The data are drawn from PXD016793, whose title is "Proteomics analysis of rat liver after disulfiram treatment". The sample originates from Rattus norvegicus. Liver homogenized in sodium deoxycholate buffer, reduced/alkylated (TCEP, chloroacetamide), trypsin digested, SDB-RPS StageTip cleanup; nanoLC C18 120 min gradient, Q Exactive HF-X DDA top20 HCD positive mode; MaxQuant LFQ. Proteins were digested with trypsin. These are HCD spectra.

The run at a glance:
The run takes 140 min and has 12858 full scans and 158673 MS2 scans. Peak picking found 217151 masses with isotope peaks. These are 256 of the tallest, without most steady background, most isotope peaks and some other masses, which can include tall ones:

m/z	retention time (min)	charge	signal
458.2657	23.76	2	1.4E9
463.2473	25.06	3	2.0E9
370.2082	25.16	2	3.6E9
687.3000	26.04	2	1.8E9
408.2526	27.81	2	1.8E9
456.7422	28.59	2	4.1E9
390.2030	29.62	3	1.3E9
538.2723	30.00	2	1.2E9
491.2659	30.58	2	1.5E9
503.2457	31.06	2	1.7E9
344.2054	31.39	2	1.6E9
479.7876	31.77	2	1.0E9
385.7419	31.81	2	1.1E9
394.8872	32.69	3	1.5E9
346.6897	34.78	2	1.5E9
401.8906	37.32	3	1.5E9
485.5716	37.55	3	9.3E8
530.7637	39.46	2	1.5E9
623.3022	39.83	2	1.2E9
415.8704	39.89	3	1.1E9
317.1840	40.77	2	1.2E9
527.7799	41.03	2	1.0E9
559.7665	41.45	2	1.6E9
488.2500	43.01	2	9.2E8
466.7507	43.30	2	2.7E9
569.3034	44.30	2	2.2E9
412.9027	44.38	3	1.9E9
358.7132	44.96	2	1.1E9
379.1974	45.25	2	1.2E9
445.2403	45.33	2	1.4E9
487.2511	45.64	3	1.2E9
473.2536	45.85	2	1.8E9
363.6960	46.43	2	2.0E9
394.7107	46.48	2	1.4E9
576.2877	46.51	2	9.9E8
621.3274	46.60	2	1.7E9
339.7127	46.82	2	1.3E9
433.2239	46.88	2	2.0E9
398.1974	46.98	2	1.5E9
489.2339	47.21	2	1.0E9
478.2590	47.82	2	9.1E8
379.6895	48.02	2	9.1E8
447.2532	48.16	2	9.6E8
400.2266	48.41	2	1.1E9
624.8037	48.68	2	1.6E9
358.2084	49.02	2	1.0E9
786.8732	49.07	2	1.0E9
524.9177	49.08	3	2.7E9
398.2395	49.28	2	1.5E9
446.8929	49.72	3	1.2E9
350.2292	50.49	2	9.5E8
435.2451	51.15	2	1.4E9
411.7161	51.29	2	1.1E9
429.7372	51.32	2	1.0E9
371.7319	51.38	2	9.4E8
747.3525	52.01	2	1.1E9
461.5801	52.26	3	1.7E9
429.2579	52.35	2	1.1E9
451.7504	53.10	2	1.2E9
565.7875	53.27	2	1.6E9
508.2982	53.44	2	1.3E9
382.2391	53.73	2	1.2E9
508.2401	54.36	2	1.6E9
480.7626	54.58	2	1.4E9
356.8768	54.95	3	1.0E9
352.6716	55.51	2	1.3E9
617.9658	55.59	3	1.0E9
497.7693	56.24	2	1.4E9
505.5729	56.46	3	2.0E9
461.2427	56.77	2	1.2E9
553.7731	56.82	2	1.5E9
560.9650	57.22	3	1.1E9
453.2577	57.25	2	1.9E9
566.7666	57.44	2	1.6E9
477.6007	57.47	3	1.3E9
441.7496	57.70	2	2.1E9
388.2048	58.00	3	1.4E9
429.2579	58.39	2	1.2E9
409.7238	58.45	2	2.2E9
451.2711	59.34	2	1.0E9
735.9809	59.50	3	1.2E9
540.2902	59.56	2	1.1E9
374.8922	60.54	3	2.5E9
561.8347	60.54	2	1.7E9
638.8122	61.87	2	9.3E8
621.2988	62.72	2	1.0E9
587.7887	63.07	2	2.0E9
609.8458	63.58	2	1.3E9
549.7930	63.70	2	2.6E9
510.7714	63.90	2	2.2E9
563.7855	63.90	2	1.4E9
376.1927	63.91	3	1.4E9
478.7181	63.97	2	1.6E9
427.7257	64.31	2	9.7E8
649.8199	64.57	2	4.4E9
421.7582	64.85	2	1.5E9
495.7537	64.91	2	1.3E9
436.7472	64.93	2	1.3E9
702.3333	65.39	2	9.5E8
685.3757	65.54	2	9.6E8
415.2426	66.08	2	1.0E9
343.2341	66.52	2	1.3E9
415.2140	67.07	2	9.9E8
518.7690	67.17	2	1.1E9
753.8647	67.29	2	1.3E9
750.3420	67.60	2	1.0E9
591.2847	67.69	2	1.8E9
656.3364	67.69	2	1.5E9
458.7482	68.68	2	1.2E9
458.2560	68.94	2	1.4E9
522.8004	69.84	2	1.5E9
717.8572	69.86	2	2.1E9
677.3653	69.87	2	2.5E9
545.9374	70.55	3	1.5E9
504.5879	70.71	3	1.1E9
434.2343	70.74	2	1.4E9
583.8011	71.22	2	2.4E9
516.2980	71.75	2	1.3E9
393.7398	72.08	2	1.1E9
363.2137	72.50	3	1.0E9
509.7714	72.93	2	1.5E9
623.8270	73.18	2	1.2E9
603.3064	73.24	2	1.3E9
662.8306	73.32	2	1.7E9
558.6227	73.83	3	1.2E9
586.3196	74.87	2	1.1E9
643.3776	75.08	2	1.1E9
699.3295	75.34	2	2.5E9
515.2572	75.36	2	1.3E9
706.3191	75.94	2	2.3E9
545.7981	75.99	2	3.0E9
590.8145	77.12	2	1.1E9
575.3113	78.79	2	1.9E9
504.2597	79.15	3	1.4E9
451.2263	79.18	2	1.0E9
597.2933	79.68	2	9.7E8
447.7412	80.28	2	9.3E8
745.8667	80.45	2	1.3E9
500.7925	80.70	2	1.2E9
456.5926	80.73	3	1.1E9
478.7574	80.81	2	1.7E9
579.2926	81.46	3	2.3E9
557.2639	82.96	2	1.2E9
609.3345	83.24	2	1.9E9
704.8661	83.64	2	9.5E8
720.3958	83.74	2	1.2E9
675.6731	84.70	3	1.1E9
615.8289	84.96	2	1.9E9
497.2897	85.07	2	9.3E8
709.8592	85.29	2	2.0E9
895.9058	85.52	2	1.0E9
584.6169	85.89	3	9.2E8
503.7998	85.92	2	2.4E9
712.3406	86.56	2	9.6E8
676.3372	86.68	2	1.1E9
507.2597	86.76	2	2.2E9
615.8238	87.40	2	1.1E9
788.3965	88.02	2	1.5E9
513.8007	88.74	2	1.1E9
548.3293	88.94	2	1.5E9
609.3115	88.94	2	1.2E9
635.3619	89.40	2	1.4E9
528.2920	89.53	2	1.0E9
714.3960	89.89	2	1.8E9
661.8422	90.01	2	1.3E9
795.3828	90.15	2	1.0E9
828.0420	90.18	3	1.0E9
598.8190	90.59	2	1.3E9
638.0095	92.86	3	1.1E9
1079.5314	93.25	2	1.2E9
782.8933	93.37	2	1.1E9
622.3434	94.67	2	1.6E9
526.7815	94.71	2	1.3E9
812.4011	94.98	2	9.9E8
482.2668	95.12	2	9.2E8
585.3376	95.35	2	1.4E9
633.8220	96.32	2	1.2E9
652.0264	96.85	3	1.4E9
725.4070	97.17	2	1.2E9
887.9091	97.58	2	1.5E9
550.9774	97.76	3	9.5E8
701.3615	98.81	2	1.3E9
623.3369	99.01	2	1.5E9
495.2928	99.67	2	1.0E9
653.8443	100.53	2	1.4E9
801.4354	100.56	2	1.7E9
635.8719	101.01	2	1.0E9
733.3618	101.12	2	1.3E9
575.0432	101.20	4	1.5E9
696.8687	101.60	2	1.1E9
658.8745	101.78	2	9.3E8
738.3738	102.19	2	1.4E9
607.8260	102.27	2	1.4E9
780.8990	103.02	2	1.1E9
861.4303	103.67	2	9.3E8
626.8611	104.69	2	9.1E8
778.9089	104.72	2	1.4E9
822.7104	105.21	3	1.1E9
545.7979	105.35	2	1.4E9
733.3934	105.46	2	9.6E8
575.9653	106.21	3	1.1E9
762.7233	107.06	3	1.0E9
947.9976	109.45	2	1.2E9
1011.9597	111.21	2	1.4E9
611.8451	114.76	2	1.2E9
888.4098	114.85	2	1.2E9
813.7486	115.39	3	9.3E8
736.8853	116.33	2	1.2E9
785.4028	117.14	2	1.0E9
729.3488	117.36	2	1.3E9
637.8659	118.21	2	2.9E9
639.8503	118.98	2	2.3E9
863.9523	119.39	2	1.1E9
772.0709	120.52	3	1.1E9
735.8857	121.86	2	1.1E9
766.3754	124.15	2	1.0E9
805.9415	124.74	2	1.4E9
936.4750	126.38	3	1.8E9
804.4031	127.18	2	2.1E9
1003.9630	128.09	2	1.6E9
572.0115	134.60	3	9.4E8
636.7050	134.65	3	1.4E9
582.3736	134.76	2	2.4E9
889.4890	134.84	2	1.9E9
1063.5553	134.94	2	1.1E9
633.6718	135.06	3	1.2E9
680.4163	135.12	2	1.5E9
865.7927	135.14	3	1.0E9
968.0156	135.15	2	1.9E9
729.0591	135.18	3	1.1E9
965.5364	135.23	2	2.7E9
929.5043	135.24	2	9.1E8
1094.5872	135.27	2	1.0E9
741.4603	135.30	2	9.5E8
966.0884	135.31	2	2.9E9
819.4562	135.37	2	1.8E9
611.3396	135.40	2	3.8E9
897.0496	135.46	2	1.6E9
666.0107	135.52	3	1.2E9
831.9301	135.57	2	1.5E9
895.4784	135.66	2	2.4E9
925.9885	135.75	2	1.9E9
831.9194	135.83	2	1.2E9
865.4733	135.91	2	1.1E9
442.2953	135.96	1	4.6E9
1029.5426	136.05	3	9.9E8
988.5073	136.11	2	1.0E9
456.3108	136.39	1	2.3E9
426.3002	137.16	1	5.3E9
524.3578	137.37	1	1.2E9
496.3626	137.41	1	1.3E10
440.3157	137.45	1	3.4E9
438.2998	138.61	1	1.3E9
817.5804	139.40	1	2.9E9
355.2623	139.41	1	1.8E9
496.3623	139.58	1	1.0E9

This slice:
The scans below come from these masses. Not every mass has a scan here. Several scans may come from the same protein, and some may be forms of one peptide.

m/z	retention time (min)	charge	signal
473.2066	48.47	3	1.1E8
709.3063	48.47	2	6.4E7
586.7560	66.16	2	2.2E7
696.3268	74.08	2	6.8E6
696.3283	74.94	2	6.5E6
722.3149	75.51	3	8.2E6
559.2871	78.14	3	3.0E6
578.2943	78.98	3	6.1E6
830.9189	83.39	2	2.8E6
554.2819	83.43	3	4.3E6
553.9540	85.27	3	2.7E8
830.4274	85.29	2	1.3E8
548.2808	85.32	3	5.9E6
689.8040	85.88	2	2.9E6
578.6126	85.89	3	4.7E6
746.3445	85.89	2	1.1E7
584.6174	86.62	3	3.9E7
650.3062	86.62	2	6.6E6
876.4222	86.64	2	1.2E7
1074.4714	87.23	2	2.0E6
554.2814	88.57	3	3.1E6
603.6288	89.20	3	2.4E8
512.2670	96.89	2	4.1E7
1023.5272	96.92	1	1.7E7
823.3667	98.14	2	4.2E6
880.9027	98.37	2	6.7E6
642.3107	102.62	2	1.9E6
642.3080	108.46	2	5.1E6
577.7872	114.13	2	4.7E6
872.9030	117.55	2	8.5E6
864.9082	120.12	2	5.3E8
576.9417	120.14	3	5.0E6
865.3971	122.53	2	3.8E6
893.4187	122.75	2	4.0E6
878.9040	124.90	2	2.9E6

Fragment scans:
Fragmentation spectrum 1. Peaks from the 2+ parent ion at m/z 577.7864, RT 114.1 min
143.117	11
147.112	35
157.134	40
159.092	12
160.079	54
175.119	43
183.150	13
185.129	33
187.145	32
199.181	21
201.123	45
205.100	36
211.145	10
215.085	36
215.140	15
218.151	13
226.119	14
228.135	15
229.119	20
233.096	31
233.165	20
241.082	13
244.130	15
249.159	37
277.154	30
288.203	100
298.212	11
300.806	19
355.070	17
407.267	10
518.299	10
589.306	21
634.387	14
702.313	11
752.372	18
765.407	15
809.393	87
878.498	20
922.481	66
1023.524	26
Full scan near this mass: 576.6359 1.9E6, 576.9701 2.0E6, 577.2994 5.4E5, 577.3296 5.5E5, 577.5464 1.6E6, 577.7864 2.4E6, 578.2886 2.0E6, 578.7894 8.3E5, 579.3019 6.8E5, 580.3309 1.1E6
Interpretation: MTLGYWDIR (confidence 0.99)
Fragment annotation: W immonium at 159.092, y1 at 175.119, int TL-28 at 187.145, int DI-28 at 201.123, a2 at 205.100, b2-18 at 215.085, int TL at 215.140, int DI at 229.119, b2 at 233.096, y2 at 288.203, y4 at 589.306, y5 at 752.372, y6 at 809.393, y7 at 922.481, y8 at 1023.524

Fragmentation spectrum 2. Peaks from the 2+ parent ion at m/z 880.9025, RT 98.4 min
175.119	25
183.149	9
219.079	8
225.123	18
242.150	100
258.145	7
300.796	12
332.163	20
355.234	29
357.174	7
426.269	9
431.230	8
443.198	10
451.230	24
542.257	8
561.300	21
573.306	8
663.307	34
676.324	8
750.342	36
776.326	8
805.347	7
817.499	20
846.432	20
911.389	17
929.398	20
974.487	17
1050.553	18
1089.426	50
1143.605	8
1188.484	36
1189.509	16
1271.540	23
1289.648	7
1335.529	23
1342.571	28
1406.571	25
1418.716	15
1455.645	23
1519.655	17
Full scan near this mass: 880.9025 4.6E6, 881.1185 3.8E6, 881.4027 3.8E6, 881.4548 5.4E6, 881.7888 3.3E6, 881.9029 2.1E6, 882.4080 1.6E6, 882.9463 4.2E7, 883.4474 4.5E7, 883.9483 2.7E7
Interpretation: no reliable match

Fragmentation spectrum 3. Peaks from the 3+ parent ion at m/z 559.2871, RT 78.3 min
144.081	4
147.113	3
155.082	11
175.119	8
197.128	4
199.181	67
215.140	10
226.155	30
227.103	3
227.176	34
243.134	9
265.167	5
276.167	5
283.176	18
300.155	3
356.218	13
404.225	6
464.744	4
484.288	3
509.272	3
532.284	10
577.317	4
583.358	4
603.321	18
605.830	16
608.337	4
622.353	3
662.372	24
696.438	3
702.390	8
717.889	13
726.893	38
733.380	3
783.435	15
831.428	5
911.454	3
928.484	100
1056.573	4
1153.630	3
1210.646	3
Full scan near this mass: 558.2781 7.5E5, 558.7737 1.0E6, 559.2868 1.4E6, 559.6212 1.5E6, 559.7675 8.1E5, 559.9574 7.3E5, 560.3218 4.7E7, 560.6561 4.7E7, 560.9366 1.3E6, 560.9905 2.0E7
Interpretation: IRVDVLENQAM[Oxidation]DTR (confidence 0.90)
Fragment annotation: y1 at 175.119, y2 at 276.167, b5-18(2+) at 283.176, b4 at 484.288, b5 at 583.358, b6 at 696.438

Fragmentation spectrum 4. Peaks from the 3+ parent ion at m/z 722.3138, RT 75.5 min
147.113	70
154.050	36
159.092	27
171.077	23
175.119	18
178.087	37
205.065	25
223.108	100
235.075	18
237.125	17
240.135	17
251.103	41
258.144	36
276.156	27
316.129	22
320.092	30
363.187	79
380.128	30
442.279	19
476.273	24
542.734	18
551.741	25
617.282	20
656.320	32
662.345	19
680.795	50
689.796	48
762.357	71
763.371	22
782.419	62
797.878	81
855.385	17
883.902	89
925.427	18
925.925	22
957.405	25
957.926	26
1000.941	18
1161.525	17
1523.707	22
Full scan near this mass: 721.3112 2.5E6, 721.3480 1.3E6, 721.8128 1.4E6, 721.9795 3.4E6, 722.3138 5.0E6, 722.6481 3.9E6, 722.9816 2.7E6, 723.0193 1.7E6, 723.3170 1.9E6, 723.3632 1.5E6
Interpretation: YSM[Oxidation]GDAPDYDRSQWLSEK at M+1 (confidence 0.99)
Fragment annotation: y1 at 147.113, W immonium at 159.092, int M[Oxidation]G at 205.065, a2 at 223.108, int SM[Oxidation] at 235.075, b2 at 251.103, y2-18 at 258.144, y2 at 276.156, int M[Oxidation]GD at 320.092, y3 at 363.187, b3-18 at 380.128, y4 at 476.273, y10(2+) at 656.320, y5 at 662.345, y12(2+) at 762.357, y13(2+) at 797.878, y14(2+) at 855.385, y15(2+) at 883.902, y16-64(2+) at 925.427, y16-64(2+)+i at 925.925, y16(2+) at 957.405, y17(2+) at 1000.941, y12 at 1523.707

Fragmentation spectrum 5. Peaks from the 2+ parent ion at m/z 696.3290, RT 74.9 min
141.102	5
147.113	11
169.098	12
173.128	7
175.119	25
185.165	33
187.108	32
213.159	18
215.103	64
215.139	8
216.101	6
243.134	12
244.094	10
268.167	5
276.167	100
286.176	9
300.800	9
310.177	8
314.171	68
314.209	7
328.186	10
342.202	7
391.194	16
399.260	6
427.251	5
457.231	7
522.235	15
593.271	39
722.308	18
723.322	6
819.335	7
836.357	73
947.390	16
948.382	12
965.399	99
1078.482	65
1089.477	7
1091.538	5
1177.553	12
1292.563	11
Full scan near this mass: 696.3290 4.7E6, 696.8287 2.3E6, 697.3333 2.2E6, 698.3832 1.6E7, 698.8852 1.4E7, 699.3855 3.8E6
Interpretation: VDVLENQ[Deamidated]AMDTR (confidence 0.98)
Fragment annotation: y1 at 175.119, int VL-28 at 185.165, a2 at 187.108, int VL at 213.159, b2 at 215.103, int LE-28 at 215.139, int LE at 243.134, int EN at 244.094, y2 at 276.167, a3 at 286.176, b3 at 314.171, int DVL at 328.186, int VLE at 342.202, y3 at 391.194, a4 at 399.260, b4 at 427.251, int DVLE at 457.231, y4 at 522.235, y5 at 593.271, y6 at 722.308, y7-17 at 819.335, y7 at 836.357, y8-18 at 947.390, y8-17 at 948.382, y8 at 965.399, y9 at 1078.482, y10 at 1177.553

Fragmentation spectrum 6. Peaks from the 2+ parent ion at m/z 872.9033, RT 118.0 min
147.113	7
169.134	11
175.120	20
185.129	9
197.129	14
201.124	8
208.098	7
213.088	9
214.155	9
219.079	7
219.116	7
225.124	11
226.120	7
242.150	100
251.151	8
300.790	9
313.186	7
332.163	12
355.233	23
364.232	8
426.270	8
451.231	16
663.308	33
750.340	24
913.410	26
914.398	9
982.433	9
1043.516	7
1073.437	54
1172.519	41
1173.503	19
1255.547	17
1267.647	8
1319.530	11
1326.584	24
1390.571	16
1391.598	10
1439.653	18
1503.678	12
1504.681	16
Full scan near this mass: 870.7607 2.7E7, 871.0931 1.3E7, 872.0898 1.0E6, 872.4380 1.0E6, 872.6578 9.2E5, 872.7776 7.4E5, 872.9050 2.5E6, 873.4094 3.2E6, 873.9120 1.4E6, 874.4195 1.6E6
Interpretation: LQLAM[Oxidation]VC[Carbamidomethyl]YSPDFER (confidence 0.99)
Fragment annotation: y1 at 175.120, int LA at 185.129, int PD at 213.088, a2 at 214.155, int AM[Oxidation] at 219.079, b2-17 at 225.124, b2 at 242.150, int QLA at 313.186, int LAM[Oxidation] at 332.163, b3 at 355.233, b4 at 426.270, y3 at 451.231, y5 at 663.308, y6 at 750.340, y7 at 913.410, y8 at 1073.437, y9 at 1172.519, y10-64 at 1255.547, y10 at 1319.530, y11-64 at 1326.584, y11 at 1390.571, y12-64 at 1439.653, y12 at 1503.678, y12+i at 1504.681

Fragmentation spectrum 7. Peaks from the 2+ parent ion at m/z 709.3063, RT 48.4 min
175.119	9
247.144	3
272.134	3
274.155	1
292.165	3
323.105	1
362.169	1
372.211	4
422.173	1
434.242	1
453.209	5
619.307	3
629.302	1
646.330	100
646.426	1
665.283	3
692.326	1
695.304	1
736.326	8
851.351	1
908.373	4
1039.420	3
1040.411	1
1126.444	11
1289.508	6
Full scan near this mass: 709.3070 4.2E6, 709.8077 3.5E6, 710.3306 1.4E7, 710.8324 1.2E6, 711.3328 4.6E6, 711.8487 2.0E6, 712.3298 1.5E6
Interpretation: KYSMGDAPDYDR (confidence 0.99)
Fragment annotation: y1 at 175.119, y2-18 at 272.134, b2-18 at 274.155, b2 at 292.165, b3-17 at 362.169, y3 at 453.209, y5 at 665.283, y6 at 736.326, y7 at 851.351, y8 at 908.373, y9 at 1039.420, y10 at 1126.444, y11 at 1289.508

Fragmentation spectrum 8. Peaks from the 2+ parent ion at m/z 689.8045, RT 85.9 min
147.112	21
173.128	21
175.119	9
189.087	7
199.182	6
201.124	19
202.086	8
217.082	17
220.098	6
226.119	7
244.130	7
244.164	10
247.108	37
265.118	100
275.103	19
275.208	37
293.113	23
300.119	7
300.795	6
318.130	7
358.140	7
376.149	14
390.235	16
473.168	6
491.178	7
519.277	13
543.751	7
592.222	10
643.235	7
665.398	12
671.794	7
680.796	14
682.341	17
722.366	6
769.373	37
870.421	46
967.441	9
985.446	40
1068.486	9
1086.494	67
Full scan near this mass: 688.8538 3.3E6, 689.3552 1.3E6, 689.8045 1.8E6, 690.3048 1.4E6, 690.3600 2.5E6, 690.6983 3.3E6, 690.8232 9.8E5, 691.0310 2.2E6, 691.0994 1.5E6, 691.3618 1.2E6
Interpretation: EYTDTSYEDKK (confidence 0.99)
Fragment annotation: y1 at 147.112, int TS at 189.087, int TD at 217.082, int DK at 244.130, a2 at 265.118, b2-18 at 275.103, y2 at 275.208, b2 at 293.113, int TDT-18 at 300.119, int TDT at 318.130, b3-18 at 376.149, y3 at 390.235, b4-18 at 491.178, y4 at 519.277, y9(2+) at 543.751, b5-18 at 592.222, p-18(2+) at 680.796, y5 at 682.341, y6 at 769.373, y7 at 870.421, y8-18 at 967.441, y8 at 985.446, y9-18 at 1068.486, y9 at 1086.494

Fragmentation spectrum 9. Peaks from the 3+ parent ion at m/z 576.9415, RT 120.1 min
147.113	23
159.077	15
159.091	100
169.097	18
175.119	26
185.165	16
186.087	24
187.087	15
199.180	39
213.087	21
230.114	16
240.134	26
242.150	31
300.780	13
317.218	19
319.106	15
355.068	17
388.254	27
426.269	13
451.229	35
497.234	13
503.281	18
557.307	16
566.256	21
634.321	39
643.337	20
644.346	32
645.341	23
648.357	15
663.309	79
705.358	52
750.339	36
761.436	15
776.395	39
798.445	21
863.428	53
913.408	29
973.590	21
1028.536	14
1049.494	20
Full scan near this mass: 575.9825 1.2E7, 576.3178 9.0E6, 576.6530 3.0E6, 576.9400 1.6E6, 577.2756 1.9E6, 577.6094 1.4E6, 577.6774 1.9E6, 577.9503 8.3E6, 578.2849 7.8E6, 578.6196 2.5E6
Compared with scan 6, this peptide measures about 15.99 Da lighter. Shared peaks include that scan's b2, b4, y1, y3, y5, y6 and y7.
Interpretation: LQLAMVC[Carbamidomethyl]YSPDFER (confidence 0.99)
Fragment annotation: y1 at 175.119, b2 at 242.150, b4 at 426.269, y3 at 451.229, b5 at 557.307, y4 at 566.256, y5 at 663.309, y6 at 750.339, y7 at 913.408, b9-17 at 1049.494
Likely also present: LLGNM[Oxidation]IVIVLGHHLGK, 3+, precursor 577.34. Ions: y1 at 147.113, y3 at 317.218, y6 at 648.357, y7 at 761.436, y9 at 973.590

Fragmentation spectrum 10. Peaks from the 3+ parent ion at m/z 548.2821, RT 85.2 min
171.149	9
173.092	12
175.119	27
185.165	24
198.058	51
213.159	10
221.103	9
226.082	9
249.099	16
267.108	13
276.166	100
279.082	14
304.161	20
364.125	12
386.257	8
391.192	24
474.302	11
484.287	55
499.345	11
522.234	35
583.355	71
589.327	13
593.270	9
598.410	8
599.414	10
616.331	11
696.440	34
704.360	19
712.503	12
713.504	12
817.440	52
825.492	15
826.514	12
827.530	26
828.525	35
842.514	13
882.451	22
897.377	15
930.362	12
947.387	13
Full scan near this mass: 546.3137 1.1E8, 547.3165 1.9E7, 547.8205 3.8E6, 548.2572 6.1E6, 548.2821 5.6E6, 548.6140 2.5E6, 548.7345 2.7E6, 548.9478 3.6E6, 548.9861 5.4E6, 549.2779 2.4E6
Against scan 3, this peptide measures about 33.01 Da lighter. Shared peaks include that scan's b4, b5, b6, y1 and y2.
Interpretation: IRVDVLEN[Ammonia-loss]QAMDTR (confidence 0.50) / IRVDVLENQ[Ammonia-loss]AMDTR (confidence 0.20)
Too few site-determining ions to place the modification firmly.
Fragment annotation, taking the likeliest candidate: y1 at 175.119, int VL-28 at 185.165, int VL at 213.159, int N[Ammonia-loss]Q at 226.082, y2 at 276.166, y3 at 391.192, b4 at 484.287, y4 at 522.234, b5 at 583.355, y5 at 593.270, b6 at 696.440, y8-17 at 930.362, y8 at 947.387

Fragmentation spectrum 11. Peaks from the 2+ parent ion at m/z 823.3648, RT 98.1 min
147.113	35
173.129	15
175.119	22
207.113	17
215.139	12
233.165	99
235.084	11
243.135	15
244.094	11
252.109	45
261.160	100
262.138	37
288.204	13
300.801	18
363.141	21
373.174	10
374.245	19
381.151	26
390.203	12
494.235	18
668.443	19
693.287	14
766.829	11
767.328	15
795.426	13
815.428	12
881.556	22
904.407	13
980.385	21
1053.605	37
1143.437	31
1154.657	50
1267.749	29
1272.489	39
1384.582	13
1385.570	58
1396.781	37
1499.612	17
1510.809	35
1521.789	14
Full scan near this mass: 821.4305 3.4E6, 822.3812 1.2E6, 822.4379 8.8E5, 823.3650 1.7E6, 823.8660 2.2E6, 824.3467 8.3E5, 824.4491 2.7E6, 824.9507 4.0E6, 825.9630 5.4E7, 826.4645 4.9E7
Interpretation: LFLEYTDTSYEDK with a sodium ion in place of a proton (+21.982 Da) (unlocalised) (confidence 0.90)
Fragment annotation: y1 at 147.113, int LE-28 at 215.139, a2 at 233.165, int LE at 243.135, b2 at 261.160, y2 at 262.138, y3-18 at 373.174, b3 at 374.245, int FLE at 390.203, y11(2+) at 693.287, y12(2+) at 766.829, y12(2+)+i at 767.328, b7 at 904.407, y8 at 980.385, y9 at 1143.437, y10 at 1272.489, b11 at 1384.582, y11 at 1385.570, b12 at 1499.612

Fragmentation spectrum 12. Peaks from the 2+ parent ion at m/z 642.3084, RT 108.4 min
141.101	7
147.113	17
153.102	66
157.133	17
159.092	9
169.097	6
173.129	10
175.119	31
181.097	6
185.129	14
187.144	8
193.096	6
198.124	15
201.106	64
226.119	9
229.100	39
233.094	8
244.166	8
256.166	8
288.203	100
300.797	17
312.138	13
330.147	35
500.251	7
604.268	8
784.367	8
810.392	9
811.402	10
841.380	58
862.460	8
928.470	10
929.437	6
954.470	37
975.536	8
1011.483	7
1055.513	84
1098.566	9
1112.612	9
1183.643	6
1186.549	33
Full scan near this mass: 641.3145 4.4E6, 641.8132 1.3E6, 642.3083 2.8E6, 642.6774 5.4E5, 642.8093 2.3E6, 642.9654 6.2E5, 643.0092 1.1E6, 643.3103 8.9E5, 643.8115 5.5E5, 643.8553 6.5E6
Interpretation: PMTLGYW[Dioxidation]DIR (confidence 0.85)
Fragment annotation: W immonium at 159.092, y1 at 175.119, a2 at 201.106, b2 at 229.100, int MT at 233.094, y2 at 288.203, b3-18 at 312.138, b3 at 330.147, b5 at 500.251, y4-17 at 604.268, y5 at 784.367, y6 at 841.380, y7 at 954.470, y8 at 1055.513, y9 at 1186.549

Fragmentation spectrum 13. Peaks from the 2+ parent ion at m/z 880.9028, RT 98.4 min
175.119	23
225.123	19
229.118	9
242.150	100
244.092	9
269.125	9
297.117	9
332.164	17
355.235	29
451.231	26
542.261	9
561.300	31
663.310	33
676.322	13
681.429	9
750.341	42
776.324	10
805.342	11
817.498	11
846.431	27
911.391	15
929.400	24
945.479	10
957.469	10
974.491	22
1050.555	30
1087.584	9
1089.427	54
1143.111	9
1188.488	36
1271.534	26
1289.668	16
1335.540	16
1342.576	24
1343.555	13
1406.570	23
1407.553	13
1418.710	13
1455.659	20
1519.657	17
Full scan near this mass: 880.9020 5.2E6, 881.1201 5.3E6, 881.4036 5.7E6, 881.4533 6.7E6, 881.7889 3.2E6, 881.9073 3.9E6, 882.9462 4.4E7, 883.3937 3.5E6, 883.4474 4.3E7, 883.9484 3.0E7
Interpretation: unidentified

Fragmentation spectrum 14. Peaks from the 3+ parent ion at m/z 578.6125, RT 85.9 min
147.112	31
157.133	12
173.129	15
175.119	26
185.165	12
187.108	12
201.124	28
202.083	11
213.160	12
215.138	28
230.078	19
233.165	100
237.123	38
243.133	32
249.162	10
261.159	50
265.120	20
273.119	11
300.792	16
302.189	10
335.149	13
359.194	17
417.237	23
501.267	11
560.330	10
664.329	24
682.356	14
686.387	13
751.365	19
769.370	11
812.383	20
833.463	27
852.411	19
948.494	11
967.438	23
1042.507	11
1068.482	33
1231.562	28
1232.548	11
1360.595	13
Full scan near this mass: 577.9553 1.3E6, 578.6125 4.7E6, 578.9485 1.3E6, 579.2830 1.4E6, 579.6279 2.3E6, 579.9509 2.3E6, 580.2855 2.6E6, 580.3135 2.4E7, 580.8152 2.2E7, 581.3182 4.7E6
Against scan 11, the neutral mass is about 88.10 Da heavier. The peaks in common include scan 11's b2 and y1. Moved by the same mass: that scan's y8 to 1068.482 (y9 here), y9 to 1231.562 (y10 here), y10 to 1360.595 (y11 here).
Interpretation: LFLEYTDTSYED[Dehydrated]KK (confidence 0.70) / LFLEYTDTSYE[Dehydrated]DKK (confidence 0.15)
Too few site-determining ions to place the modification firmly.
Fragment annotation, taking the likeliest candidate: y1 at 147.112, int LE-28 at 215.138, a2 at 233.165, int YT-28 at 237.123, int LE at 243.133, b2 at 261.159, int YT at 265.120, y4 at 501.267, y5 at 664.329, y6 at 751.365, y7 at 852.411, y8 at 967.438, y9 at 1068.482, y10 at 1231.562, y11 at 1360.595

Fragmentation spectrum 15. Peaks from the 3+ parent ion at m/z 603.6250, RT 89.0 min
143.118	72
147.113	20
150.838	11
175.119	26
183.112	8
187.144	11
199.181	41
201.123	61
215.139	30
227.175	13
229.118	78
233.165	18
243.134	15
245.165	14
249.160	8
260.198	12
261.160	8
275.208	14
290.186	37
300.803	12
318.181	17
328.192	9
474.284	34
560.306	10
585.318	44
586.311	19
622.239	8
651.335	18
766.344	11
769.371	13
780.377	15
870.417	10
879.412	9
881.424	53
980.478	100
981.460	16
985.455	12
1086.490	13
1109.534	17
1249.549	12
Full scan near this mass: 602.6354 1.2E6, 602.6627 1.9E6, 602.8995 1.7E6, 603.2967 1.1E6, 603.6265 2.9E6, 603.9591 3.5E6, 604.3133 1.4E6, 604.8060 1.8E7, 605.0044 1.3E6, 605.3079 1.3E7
Against scan 8, this peptide measures about 430.26 Da heavier. The peaks in common include that scan's y1, y2, y6, y7, y8 and y9.
Interpretation: [Carbamidomethyl]-LFLEYTDTSYEDKK (confidence 0.65)
Fragment annotation: a1 at 143.118, y1 at 147.113, y2 at 275.208, a2 at 290.186, b2 at 318.181, b4 at 560.306, y6 at 769.371, y7 at 870.417, y8 at 985.455, y9 at 1086.490, y10 at 1249.549

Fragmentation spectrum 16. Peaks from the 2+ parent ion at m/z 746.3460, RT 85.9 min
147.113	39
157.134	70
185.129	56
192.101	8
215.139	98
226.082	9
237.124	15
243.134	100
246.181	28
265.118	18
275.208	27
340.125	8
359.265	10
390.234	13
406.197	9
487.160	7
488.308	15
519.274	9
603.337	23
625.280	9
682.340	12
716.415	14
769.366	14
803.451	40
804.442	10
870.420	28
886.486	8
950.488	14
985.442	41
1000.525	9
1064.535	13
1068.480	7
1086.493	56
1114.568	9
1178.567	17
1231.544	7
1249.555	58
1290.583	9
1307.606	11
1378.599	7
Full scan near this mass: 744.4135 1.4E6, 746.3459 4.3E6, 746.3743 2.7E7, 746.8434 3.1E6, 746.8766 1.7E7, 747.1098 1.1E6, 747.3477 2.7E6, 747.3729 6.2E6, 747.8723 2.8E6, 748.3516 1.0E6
Against scan 8, this peptide measures about 113.08 Da heavier. The two peak together, so the shorter may have broken off the longer in the ion source. Recurring here: scan 8's y2, y3, y4, y5, y6, y7, y8 and y9. Moved by the same mass: that scan's b2 to 406.197 (b3 here).
Interpretation: LEYTDTSYEDKK (confidence 0.99)
Fragment annotation: y1 at 147.113, a2 at 215.139, int YT-28 at 237.124, b2 at 243.134, int YT at 265.118, y2 at 275.208, y3 at 390.234, b3 at 406.197, y4 at 519.274, y10(2+) at 625.280, y5 at 682.340, y6 at 769.366, y7 at 870.420, y8 at 985.442, y9-18 at 1068.480, y9 at 1086.493, y10-18 at 1231.544, y10 at 1249.555, y11 at 1378.599

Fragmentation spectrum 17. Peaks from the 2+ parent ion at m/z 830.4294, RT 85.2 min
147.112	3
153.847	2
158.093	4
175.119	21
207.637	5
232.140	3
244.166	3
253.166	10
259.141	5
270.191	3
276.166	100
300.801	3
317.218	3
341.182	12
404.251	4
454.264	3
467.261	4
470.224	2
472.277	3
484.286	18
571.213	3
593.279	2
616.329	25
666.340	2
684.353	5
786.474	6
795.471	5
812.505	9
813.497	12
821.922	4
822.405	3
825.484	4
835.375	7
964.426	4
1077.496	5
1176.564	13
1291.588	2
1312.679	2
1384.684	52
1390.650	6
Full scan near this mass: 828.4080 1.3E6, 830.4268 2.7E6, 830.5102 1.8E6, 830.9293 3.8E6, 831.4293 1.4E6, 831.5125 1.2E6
Compared with scan 3, the neutral mass is about 16.00 Da lighter. The peaks in common include that scan's b4, y1 and y2.
Interpretation: IRVDVLENQAMDTR (confidence 0.99)
Fragment annotation: y1-17 at 158.093, y1 at 175.119, b2-17 at 253.166, y2-17 at 259.141, b2 at 270.191, y2 at 276.166, b4-17 at 467.261, b4 at 484.286, y5 at 593.279, p-17(2+) at 821.922, b7 at 825.484, y7 at 835.375, y8 at 964.426, y9 at 1077.496, y10 at 1176.564, y11 at 1291.588, b12 at 1384.684, y12 at 1390.650

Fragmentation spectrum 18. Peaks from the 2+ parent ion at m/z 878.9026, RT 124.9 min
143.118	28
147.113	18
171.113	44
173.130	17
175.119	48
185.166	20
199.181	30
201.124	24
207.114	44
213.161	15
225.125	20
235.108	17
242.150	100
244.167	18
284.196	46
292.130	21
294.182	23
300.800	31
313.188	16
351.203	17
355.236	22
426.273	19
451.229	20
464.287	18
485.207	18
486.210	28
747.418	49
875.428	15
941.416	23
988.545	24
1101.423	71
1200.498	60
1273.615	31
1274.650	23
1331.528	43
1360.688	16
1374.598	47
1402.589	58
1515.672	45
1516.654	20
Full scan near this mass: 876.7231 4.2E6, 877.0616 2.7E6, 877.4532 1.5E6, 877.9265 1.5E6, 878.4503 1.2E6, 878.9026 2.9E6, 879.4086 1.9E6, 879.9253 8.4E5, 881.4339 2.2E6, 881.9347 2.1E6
Compared with scan 9, this peptide measures about 27.99 Da heavier. Shared peaks include scan 9's b2, b4, y1 and y3. Moved by the same mass: that scan's y7 to 941.416.
Interpretation: LQLAMVC[Carbamidomethyl]YS[Formyl]PDFER (confidence 0.85)
Fragment annotation: y1 at 175.119, b2-17 at 225.125, b2 at 242.150, int QLA at 313.188, b3 at 355.236, b4 at 426.273, y3 at 451.229, y7 at 941.416, y8 at 1101.423, y9 at 1200.498, y10 at 1331.528, y11 at 1402.589, y12 at 1515.672

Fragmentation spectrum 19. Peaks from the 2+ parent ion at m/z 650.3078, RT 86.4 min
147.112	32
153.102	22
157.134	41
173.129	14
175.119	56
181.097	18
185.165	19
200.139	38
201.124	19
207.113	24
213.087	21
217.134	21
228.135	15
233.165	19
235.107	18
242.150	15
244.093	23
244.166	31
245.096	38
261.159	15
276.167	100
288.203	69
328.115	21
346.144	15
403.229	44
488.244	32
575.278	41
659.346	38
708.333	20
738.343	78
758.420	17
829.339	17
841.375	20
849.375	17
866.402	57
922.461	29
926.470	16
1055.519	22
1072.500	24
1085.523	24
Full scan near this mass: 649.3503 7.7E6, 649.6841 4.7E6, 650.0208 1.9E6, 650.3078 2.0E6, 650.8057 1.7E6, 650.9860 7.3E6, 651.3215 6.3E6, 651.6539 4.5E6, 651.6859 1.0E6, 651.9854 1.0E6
Relative to scan 12, the neutral mass is about 16.00 Da heavier. Recurring here: that scan's y1, y2, y6 and y8. Moved by the same mass: that scan's b2 to 245.096, b3 to 346.144.
Interpretation: PM[Oxidation]TLGYW[Dioxidation]DIR (confidence 0.85)
Fragment annotation: y1 at 175.119, b2-64 at 181.097, b2 at 245.096, y2 at 288.203, b3 at 346.144, y3 at 403.229, y6 at 841.375, y8 at 1055.519

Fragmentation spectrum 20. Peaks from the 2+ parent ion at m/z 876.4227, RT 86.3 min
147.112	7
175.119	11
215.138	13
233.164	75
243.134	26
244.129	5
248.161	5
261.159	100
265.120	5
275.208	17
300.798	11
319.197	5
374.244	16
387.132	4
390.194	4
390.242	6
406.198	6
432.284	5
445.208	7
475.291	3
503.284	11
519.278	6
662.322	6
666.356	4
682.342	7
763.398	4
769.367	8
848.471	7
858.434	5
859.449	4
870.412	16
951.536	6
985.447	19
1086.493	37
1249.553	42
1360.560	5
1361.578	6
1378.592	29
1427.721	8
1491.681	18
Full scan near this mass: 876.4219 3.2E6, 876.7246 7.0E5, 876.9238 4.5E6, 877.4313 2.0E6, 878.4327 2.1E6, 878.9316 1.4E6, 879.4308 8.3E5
Compared with scan 16, this peptide measures about 260.15 Da heavier. The peaks in common include that scan's y4, y5, y6, y7, y8, y9, y10 and y11. Moved by the same mass: scan 16's b2 to 503.284 (b4 here), b3 to 666.356 (b5 here).
Interpretation: LFLEYTDTSYEDKK (confidence 0.99)
Fragment annotation: y1 at 147.112, int LE-28 at 215.138, a2 at 233.164, int LE at 243.134, int DK at 244.129, b2 at 261.159, int YT at 265.120, y2 at 275.208, b3 at 374.244, y3 at 390.242, int LEY at 406.198, a4 at 475.291, b4 at 503.284, y4 at 519.278, b5 at 666.356, y5 at 682.342, y6 at 769.367, y7 at 870.412, y8 at 985.447, y9 at 1086.493, y10 at 1249.553, y11-17 at 1361.578, y11 at 1378.592, y12 at 1491.681

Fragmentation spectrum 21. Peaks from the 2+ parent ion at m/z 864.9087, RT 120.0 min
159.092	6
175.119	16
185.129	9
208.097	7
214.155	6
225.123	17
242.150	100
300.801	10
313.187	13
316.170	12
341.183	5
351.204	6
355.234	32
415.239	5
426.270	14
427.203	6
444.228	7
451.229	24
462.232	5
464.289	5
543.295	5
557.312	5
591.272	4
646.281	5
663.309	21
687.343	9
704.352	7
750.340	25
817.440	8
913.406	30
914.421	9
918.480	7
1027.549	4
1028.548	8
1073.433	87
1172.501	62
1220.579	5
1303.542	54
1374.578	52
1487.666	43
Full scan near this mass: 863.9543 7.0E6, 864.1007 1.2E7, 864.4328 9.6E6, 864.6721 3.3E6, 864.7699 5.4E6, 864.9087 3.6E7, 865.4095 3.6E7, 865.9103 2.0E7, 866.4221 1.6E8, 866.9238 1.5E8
Same neutral mass as scan 9, at another charge and at about the same time. Recurring here: scan 9's b2, b4, b5, y1, y3, y5, y6 and y7.
Interpretation: LQLAMVC[Carbamidomethyl]YSPDFER (confidence 0.99)
Fragment annotation: y1 at 175.119, int LA at 185.129, a2 at 214.155, b2-17 at 225.123, b2 at 242.150, int QLA at 313.187, int LAM at 316.170, b3 at 355.234, int LAMV at 415.239, b4 at 426.270, int QLAM at 444.228, y3 at 451.229, b5 at 557.312, y5-17 at 646.281, y5 at 663.309, y6 at 750.340, y7 at 913.406, y8 at 1073.433, y9 at 1172.501, y10 at 1303.542, y11 at 1374.578, y12 at 1487.666

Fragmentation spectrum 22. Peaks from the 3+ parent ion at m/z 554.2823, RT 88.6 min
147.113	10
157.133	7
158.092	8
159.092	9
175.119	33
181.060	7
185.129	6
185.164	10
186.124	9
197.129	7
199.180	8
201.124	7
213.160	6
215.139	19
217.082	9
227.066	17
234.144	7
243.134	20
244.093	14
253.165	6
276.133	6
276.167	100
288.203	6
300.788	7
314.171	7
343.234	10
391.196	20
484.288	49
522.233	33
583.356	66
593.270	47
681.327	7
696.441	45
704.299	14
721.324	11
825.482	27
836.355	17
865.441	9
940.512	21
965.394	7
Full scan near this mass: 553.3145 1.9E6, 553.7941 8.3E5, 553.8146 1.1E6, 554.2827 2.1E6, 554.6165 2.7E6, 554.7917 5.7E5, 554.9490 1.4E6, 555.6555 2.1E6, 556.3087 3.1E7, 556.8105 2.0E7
Against scan 17, the neutral mass is about 0.98 Da heavier. The peaks in common include scan 17's b4, b7, y1, y2 and y5. Moved by the same mass: scan 17's y7 to 836.355, y8 to 965.394.
Interpretation: IRVDVLEN[Deamidated]QAMDTR (confidence 0.99)
Fragment annotation: y1-17 at 158.092, y1 at 175.119, int VL-28 at 185.164, int VL at 213.160, int LE-28 at 215.139, int DT at 217.082, int LE at 243.134, int N[Deamidated]Q at 244.093, b2-17 at 253.165, y2 at 276.167, int VDV at 314.171, y3 at 391.196, b4 at 484.288, y4 at 522.233, b5 at 583.356, y5 at 593.270, b6 at 696.441, y6-17 at 704.299, y6 at 721.324, b7 at 825.482, y7 at 836.355, b8 at 940.512, y8 at 965.394

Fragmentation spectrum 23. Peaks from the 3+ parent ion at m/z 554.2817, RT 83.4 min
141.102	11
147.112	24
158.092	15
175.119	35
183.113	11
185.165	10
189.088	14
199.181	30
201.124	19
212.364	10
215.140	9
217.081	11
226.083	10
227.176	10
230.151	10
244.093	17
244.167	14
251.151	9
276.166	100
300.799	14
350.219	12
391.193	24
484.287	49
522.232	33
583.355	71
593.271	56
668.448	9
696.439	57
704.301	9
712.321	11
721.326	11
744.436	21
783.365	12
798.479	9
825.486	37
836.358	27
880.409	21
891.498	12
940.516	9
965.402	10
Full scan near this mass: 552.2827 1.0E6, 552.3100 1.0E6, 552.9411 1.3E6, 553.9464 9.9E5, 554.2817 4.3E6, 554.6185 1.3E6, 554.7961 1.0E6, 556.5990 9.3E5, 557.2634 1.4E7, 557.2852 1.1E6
Same precursor as scan 22, but 5 min earlier. The peaks in common include scan 22's y1, y2, y3, y4, y5, y6, y7 and y8.
Interpretation: IRVDVLEN[Deamidated]QAMDTR (confidence 0.98)
Fragment annotation: y1-17 at 158.092, y1 at 175.119, int DT-28 at 189.088, int DT at 217.081, int N[Deamidated]Q at 244.093, y2 at 276.166, y3 at 391.193, b4 at 484.287, y4 at 522.232, b5 at 583.355, y5 at 593.271, a6 at 668.448, b6 at 696.439, y6-17 at 704.301, y6 at 721.326, b7 at 825.486, y7 at 836.358, b8 at 940.516, y8 at 965.402

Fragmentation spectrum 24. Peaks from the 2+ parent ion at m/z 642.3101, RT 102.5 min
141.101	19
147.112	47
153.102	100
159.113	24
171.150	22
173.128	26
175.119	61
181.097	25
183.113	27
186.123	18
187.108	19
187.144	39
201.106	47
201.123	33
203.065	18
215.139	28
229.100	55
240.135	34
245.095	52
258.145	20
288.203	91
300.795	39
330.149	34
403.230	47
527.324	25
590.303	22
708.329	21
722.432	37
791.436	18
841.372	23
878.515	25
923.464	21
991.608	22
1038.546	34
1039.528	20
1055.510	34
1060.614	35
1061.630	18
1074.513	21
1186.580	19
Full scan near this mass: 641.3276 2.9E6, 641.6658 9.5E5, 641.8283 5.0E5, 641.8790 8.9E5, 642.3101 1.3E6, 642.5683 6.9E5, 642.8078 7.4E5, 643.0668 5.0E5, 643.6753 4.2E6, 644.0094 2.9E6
Same precursor as scan 12, but 6 min earlier. The peaks in common include scan 12's b2, b3, y1, y2 and y8.
Interpretation: PMTLGYW[Dioxidation]DIR (confidence 0.85)
Fragment annotation: y1 at 175.119, a2 at 201.106, b2 at 229.100, y2 at 288.203, b3 at 330.149, y3 at 403.230, y8 at 1055.510

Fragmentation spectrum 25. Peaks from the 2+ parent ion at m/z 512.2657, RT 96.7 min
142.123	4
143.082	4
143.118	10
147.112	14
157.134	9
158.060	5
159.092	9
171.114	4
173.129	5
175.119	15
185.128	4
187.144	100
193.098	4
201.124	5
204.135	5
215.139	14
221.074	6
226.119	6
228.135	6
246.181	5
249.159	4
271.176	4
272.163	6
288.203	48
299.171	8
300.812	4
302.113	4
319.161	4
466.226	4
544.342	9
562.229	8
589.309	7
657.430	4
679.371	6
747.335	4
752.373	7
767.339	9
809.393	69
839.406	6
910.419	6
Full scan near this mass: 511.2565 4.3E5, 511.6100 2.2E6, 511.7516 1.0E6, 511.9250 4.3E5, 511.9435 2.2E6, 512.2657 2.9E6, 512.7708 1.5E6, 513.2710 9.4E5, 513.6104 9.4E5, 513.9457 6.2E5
Against scan 1, this peptide measures about 131.04 Da lighter. Shared peaks include scan 1's y1, y2, y4, y5 and y6.
Interpretation: TLGYWDIR (confidence 0.99)
Fragment annotation: int LG-28 at 143.118, W immonium at 159.092, int LG at 171.114, y1 at 175.119, a2 at 187.144, b2 at 215.139, y2-17 at 271.176, b3 at 272.163, y2 at 288.203, int WD at 302.113, y4 at 589.309, y5 at 752.373, y6 at 809.393

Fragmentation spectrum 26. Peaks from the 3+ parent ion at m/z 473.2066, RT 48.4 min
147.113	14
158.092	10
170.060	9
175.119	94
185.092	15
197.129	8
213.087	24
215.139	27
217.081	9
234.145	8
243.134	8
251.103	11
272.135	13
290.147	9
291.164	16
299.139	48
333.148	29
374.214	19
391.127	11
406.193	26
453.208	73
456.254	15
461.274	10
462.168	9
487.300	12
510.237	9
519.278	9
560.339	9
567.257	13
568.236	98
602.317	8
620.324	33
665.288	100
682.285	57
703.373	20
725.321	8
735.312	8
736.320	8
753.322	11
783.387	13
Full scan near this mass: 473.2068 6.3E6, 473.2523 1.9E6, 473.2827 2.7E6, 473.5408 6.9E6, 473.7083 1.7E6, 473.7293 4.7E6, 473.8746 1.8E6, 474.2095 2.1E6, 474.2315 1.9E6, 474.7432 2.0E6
The same neutral mass as scan 7, in a different charge state and at about the same time. Recurring here: that scan's y1, y3, y5 and y6.
Interpretation: KYSMGDAPDYDR (confidence 0.99)
Fragment annotation: y1-17 at 158.092, y1 at 175.119, int PD-28 at 185.092, int PD at 213.087, int YS at 251.103, y2-18 at 272.135, y2 at 290.147, y5(2+) at 333.148, int SMGD at 391.127, y3 at 453.208, b4 at 510.237, b5 at 567.257, y4 at 568.236, y5 at 665.288, b6 at 682.285, b7-18 at 735.312, y6 at 736.320, b7 at 753.322

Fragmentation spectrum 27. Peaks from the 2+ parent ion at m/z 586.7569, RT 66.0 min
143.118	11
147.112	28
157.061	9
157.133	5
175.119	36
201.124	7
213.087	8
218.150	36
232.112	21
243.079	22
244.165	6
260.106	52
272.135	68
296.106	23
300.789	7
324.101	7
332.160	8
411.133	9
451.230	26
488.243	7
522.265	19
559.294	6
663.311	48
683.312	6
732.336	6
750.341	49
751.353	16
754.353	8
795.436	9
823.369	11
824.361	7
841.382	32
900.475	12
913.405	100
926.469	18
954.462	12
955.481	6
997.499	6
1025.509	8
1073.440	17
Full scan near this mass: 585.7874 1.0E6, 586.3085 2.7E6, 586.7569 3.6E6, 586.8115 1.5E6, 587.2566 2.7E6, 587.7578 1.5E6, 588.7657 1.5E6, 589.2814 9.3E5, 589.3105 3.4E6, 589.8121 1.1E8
Relative to scan 9, the neutral mass is about 556.30 Da lighter. Shared peaks include that scan's y1, y3, y5, y6 and y7.
Interpretation: VC[Carbamidomethyl]YSPDFER (confidence 0.99)
Fragment annotation: y1 at 175.119, int PD at 213.087, a2 at 232.112, b2 at 260.106, int C[Carbamidomethyl]Y-28 at 296.106, int C[Carbamidomethyl]Y at 324.101, y5(2+) at 332.160, int C[Carbamidomethyl]YS at 411.133, y3 at 451.230, y5 at 663.311, y6-18 at 732.336, y6 at 750.341, y7 at 913.405, y8 at 1073.440

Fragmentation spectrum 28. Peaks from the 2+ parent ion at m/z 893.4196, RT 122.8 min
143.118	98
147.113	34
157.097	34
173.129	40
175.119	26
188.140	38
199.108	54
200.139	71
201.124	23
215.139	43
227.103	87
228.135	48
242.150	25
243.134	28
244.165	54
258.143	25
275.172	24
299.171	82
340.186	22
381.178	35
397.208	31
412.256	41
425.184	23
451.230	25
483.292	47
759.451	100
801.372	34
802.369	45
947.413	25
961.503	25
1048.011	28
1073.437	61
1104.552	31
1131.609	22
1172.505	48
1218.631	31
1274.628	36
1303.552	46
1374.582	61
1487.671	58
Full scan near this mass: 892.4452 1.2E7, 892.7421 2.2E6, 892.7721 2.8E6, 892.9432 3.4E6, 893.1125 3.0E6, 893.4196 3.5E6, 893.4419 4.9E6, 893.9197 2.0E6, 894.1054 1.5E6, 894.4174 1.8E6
Relative to scan 21, the neutral mass is about 57.02 Da heavier. The peaks in common include that scan's y1, y3, y8, y9, y10, y11 and y12. Moved by the same mass: that scan's b2 to 299.171, b3 to 412.256, b4 to 483.292.
Interpretation: [Carbamidomethyl]-LQLAMVC[Carbamidomethyl]YSPDFER (confidence 0.75)
Fragment annotation: a1 at 143.118, y1 at 175.119, b2 at 299.171, b3 at 412.256, y3 at 451.230, b4 at 483.292, y8 at 1073.437, y9 at 1172.505, y10 at 1303.552, y11 at 1374.582, y12 at 1487.671

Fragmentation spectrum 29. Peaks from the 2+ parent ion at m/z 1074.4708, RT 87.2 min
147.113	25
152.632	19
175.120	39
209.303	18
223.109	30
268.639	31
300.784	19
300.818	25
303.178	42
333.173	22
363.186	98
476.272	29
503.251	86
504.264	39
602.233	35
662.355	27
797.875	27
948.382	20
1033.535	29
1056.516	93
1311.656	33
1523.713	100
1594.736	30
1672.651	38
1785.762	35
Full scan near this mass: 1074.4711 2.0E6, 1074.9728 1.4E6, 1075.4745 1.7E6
Interpretation: YSMGDAPDYDRSQWLSEK (confidence 0.90)
Fragment annotation: y1 at 147.113, a2 at 223.109, y3 at 363.186, y4 at 476.272, y5 at 662.355, y13(2+) at 797.875, y8 at 1033.535, y10 at 1311.656, y12 at 1523.713, y13 at 1594.736, b14 at 1672.651, b15 at 1785.762

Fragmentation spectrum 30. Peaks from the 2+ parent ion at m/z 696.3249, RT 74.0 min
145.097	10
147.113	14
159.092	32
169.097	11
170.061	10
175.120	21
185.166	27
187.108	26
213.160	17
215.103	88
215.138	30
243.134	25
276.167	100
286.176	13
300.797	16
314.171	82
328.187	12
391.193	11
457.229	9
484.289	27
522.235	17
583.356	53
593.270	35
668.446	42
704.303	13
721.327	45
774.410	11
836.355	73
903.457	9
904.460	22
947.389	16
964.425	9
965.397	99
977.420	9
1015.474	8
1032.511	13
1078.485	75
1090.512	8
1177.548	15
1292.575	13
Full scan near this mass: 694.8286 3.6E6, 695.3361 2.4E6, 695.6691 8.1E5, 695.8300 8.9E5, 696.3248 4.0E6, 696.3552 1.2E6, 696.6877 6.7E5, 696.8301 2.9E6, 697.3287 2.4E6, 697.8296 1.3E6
The same precursor as scan 5. A modification may sit on another residue here, which would move the fragments between the two sites. The peaks in common include scan 5's y2, y3, y4, y5, y7, y8, y9 and y10.
Interpretation: VDVLEN[Deamidated]QAMDTR (confidence 0.99)
Fragment annotation: y1 at 175.120, int VL-28 at 185.166, a2 at 187.108, int VL at 213.160, b2 at 215.103, int LE-28 at 215.138, int LE at 243.134, y2 at 276.167, a3 at 286.176, b3 at 314.171, int DVL at 328.187, y3 at 391.193, int DVLE at 457.229, y4 at 522.235, y5 at 593.270, y6-17 at 704.303, y6 at 721.327, y7 at 836.355, y8-18 at 947.389, y8 at 965.397, y9 at 1078.485, y10 at 1177.548, y11 at 1292.575

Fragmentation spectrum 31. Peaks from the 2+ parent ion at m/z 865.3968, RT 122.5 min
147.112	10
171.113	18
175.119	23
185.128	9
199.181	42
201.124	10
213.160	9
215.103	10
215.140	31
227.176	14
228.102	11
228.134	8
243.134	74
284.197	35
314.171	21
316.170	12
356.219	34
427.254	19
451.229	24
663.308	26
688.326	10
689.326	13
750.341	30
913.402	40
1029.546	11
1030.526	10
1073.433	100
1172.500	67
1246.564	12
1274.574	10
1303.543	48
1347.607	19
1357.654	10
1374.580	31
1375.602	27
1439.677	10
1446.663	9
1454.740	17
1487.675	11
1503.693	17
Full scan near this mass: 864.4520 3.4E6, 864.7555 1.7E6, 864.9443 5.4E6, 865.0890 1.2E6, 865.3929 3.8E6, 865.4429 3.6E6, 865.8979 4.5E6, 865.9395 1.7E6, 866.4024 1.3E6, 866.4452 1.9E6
Compared with scan 21, this peptide measures about 0.98 Da heavier. Shared peaks include scan 21's y5, y6, y7, y8, y9, y10, y11 and y12. Shifted by that mass: that scan's b2 to 243.134, b3 to 356.219, b4 to 427.254.
Interpretation: LQ[Deamidated]LAMVC[Carbamidomethyl]YSPDFER (confidence 0.98)
Fragment annotation: y1 at 175.119, int LA at 185.128, a2 at 215.140, b2 at 243.134, int Q[Deamidated]LA at 314.171, int LAM at 316.170, b3 at 356.219, b4 at 427.254, y3 at 451.229, y5 at 663.308, y6 at 750.341, y7 at 913.402, y8 at 1073.433, y9 at 1172.500, y10 at 1303.543, y11 at 1374.580, y12 at 1487.675

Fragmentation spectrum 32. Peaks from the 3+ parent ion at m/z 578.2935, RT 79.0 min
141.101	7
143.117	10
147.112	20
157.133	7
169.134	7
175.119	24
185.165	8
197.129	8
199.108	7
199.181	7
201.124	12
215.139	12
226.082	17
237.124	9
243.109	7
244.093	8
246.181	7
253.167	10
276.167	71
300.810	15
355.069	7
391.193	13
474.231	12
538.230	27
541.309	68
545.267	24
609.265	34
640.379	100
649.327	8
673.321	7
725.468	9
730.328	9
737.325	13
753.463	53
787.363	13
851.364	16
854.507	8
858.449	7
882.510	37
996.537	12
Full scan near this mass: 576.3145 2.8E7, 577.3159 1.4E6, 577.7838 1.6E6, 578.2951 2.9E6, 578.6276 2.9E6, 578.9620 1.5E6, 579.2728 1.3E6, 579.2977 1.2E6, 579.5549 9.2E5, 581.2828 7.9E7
Interpretation: [Carbamidomethyl]-IRVDVLENQAM[Oxidation]DTR (confidence 0.35) / IRVD[Carbamidomethyl]VLENQAM[Oxidation]DTR (confidence 0.30)
Too few site-determining ions to place the modification firmly.
Fragment annotation, taking the likeliest candidate: a1 at 143.117, y1 at 175.119, int EN-18 at 226.082, int NQ at 243.109, int EN at 244.093, y2 at 276.167, y3 at 391.193, y4-64 at 474.231, y4 at 538.230, b4 at 541.309, y5-64 at 545.267, y5 at 609.265, b5 at 640.379, y6-64 at 673.321, a6 at 725.468, y6 at 737.325, b6 at 753.463, y7 at 851.364, a7 at 854.507, b7 at 882.510

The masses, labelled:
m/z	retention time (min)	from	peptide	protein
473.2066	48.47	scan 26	KYSMGDAPDYDR	Gstm2
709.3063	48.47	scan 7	KYSMGDAPDYDR	Gstm2
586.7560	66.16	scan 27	VC[Carbamidomethyl]YSPDFER	Gstm2
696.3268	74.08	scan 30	VDVLEN[Deamidated]QAMDTR	Gstm2
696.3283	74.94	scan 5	VDVLENQ[Deamidated]AMDTR	Gstm2
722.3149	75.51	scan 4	YSM[Oxidation]GDAPDYDRSQWLSEK at M+1	Gstm2
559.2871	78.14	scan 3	IRVDVLENQAM[Oxidation]DTR	Gstm2
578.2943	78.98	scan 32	[Carbamidomethyl]-IRVDVLENQAM[Oxidation]DTR (only a guess)	Gstm2, if the peptide is right
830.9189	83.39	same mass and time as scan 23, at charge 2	IRVDVLEN[Deamidated]QAMDTR	Gstm2
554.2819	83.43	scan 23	IRVDVLEN[Deamidated]QAMDTR	Gstm2
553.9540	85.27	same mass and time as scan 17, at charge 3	IRVDVLENQAMDTR	Gstm2
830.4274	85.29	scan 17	IRVDVLENQAMDTR	Gstm2
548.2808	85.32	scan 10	IRVDVLEN[Ammonia-loss]QAMDTR (uncertain)	Gstm2, if the peptide is right
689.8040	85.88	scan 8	EYTDTSYEDKK	Gstm2
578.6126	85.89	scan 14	LFLEYTDTSYED[Dehydrated]KK (site uncertain)	Gstm2
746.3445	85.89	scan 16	LEYTDTSYEDKK	Gstm2
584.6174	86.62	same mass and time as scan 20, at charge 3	LFLEYTDTSYEDKK	Gstm2
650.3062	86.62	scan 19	PM[Oxidation]TLGYW[Dioxidation]DIR	Gstm2 (or a close relative)
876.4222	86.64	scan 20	LFLEYTDTSYEDKK	Gstm2
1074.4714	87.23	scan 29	YSMGDAPDYDRSQWLSEK	Gstm2
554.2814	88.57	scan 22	IRVDVLEN[Deamidated]QAMDTR	Gstm2
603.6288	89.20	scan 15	[Carbamidomethyl]-LFLEYTDTSYEDKK (uncertain)	Gstm2, if the peptide is right
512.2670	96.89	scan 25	TLGYWDIR	Gstm2 (or a close relative)
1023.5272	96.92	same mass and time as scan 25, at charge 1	TLGYWDIR	Gstm2 (or a close relative)
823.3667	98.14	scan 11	LFLEYTDTSYEDK and a sodium ion in place of a proton (+21.982 Da), position not fixed by the fragments	Gstm2
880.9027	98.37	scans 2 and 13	unknown	-
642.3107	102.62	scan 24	PMTLGYW[Dioxidation]DIR	Gstm2 (or a close relative)
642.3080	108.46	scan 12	PMTLGYW[Dioxidation]DIR	Gstm2 (or a close relative)
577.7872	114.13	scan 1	MTLGYWDIR	Gstm2 (or a close relative)
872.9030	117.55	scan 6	LQLAM[Oxidation]VC[Carbamidomethyl]YSPDFER	Gstm2
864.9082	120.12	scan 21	LQLAMVC[Carbamidomethyl]YSPDFER	Gstm2
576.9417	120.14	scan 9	LQLAMVC[Carbamidomethyl]YSPDFER	Gstm2
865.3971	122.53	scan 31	LQ[Deamidated]LAMVC[Carbamidomethyl]YSPDFER	Gstm2
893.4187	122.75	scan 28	[Carbamidomethyl]-LQLAMVC[Carbamidomethyl]YSPDFER (uncertain)	Gstm2, if the peptide is right
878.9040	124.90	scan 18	LQLAMVC[Carbamidomethyl]YS[Formyl]PDFER	Gstm2

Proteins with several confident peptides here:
- Scans 1, 3, 4, 5, 6, 7, 8, 9, 11, 12, 14, 16, 17, 18, 19, 20, 21, 22, 23, 24, 25, 26, 27, 29, 30 and 31: 13 peptides of Glutathione S-transferase Mu 2 (Gstm2, P08010). These scans cover residues 2-11, 19-50 and 95-122 of its 218 residues. 3 of the peptides could also come from a close relative. Scans 10, 15, 28 and 32 may belong here too.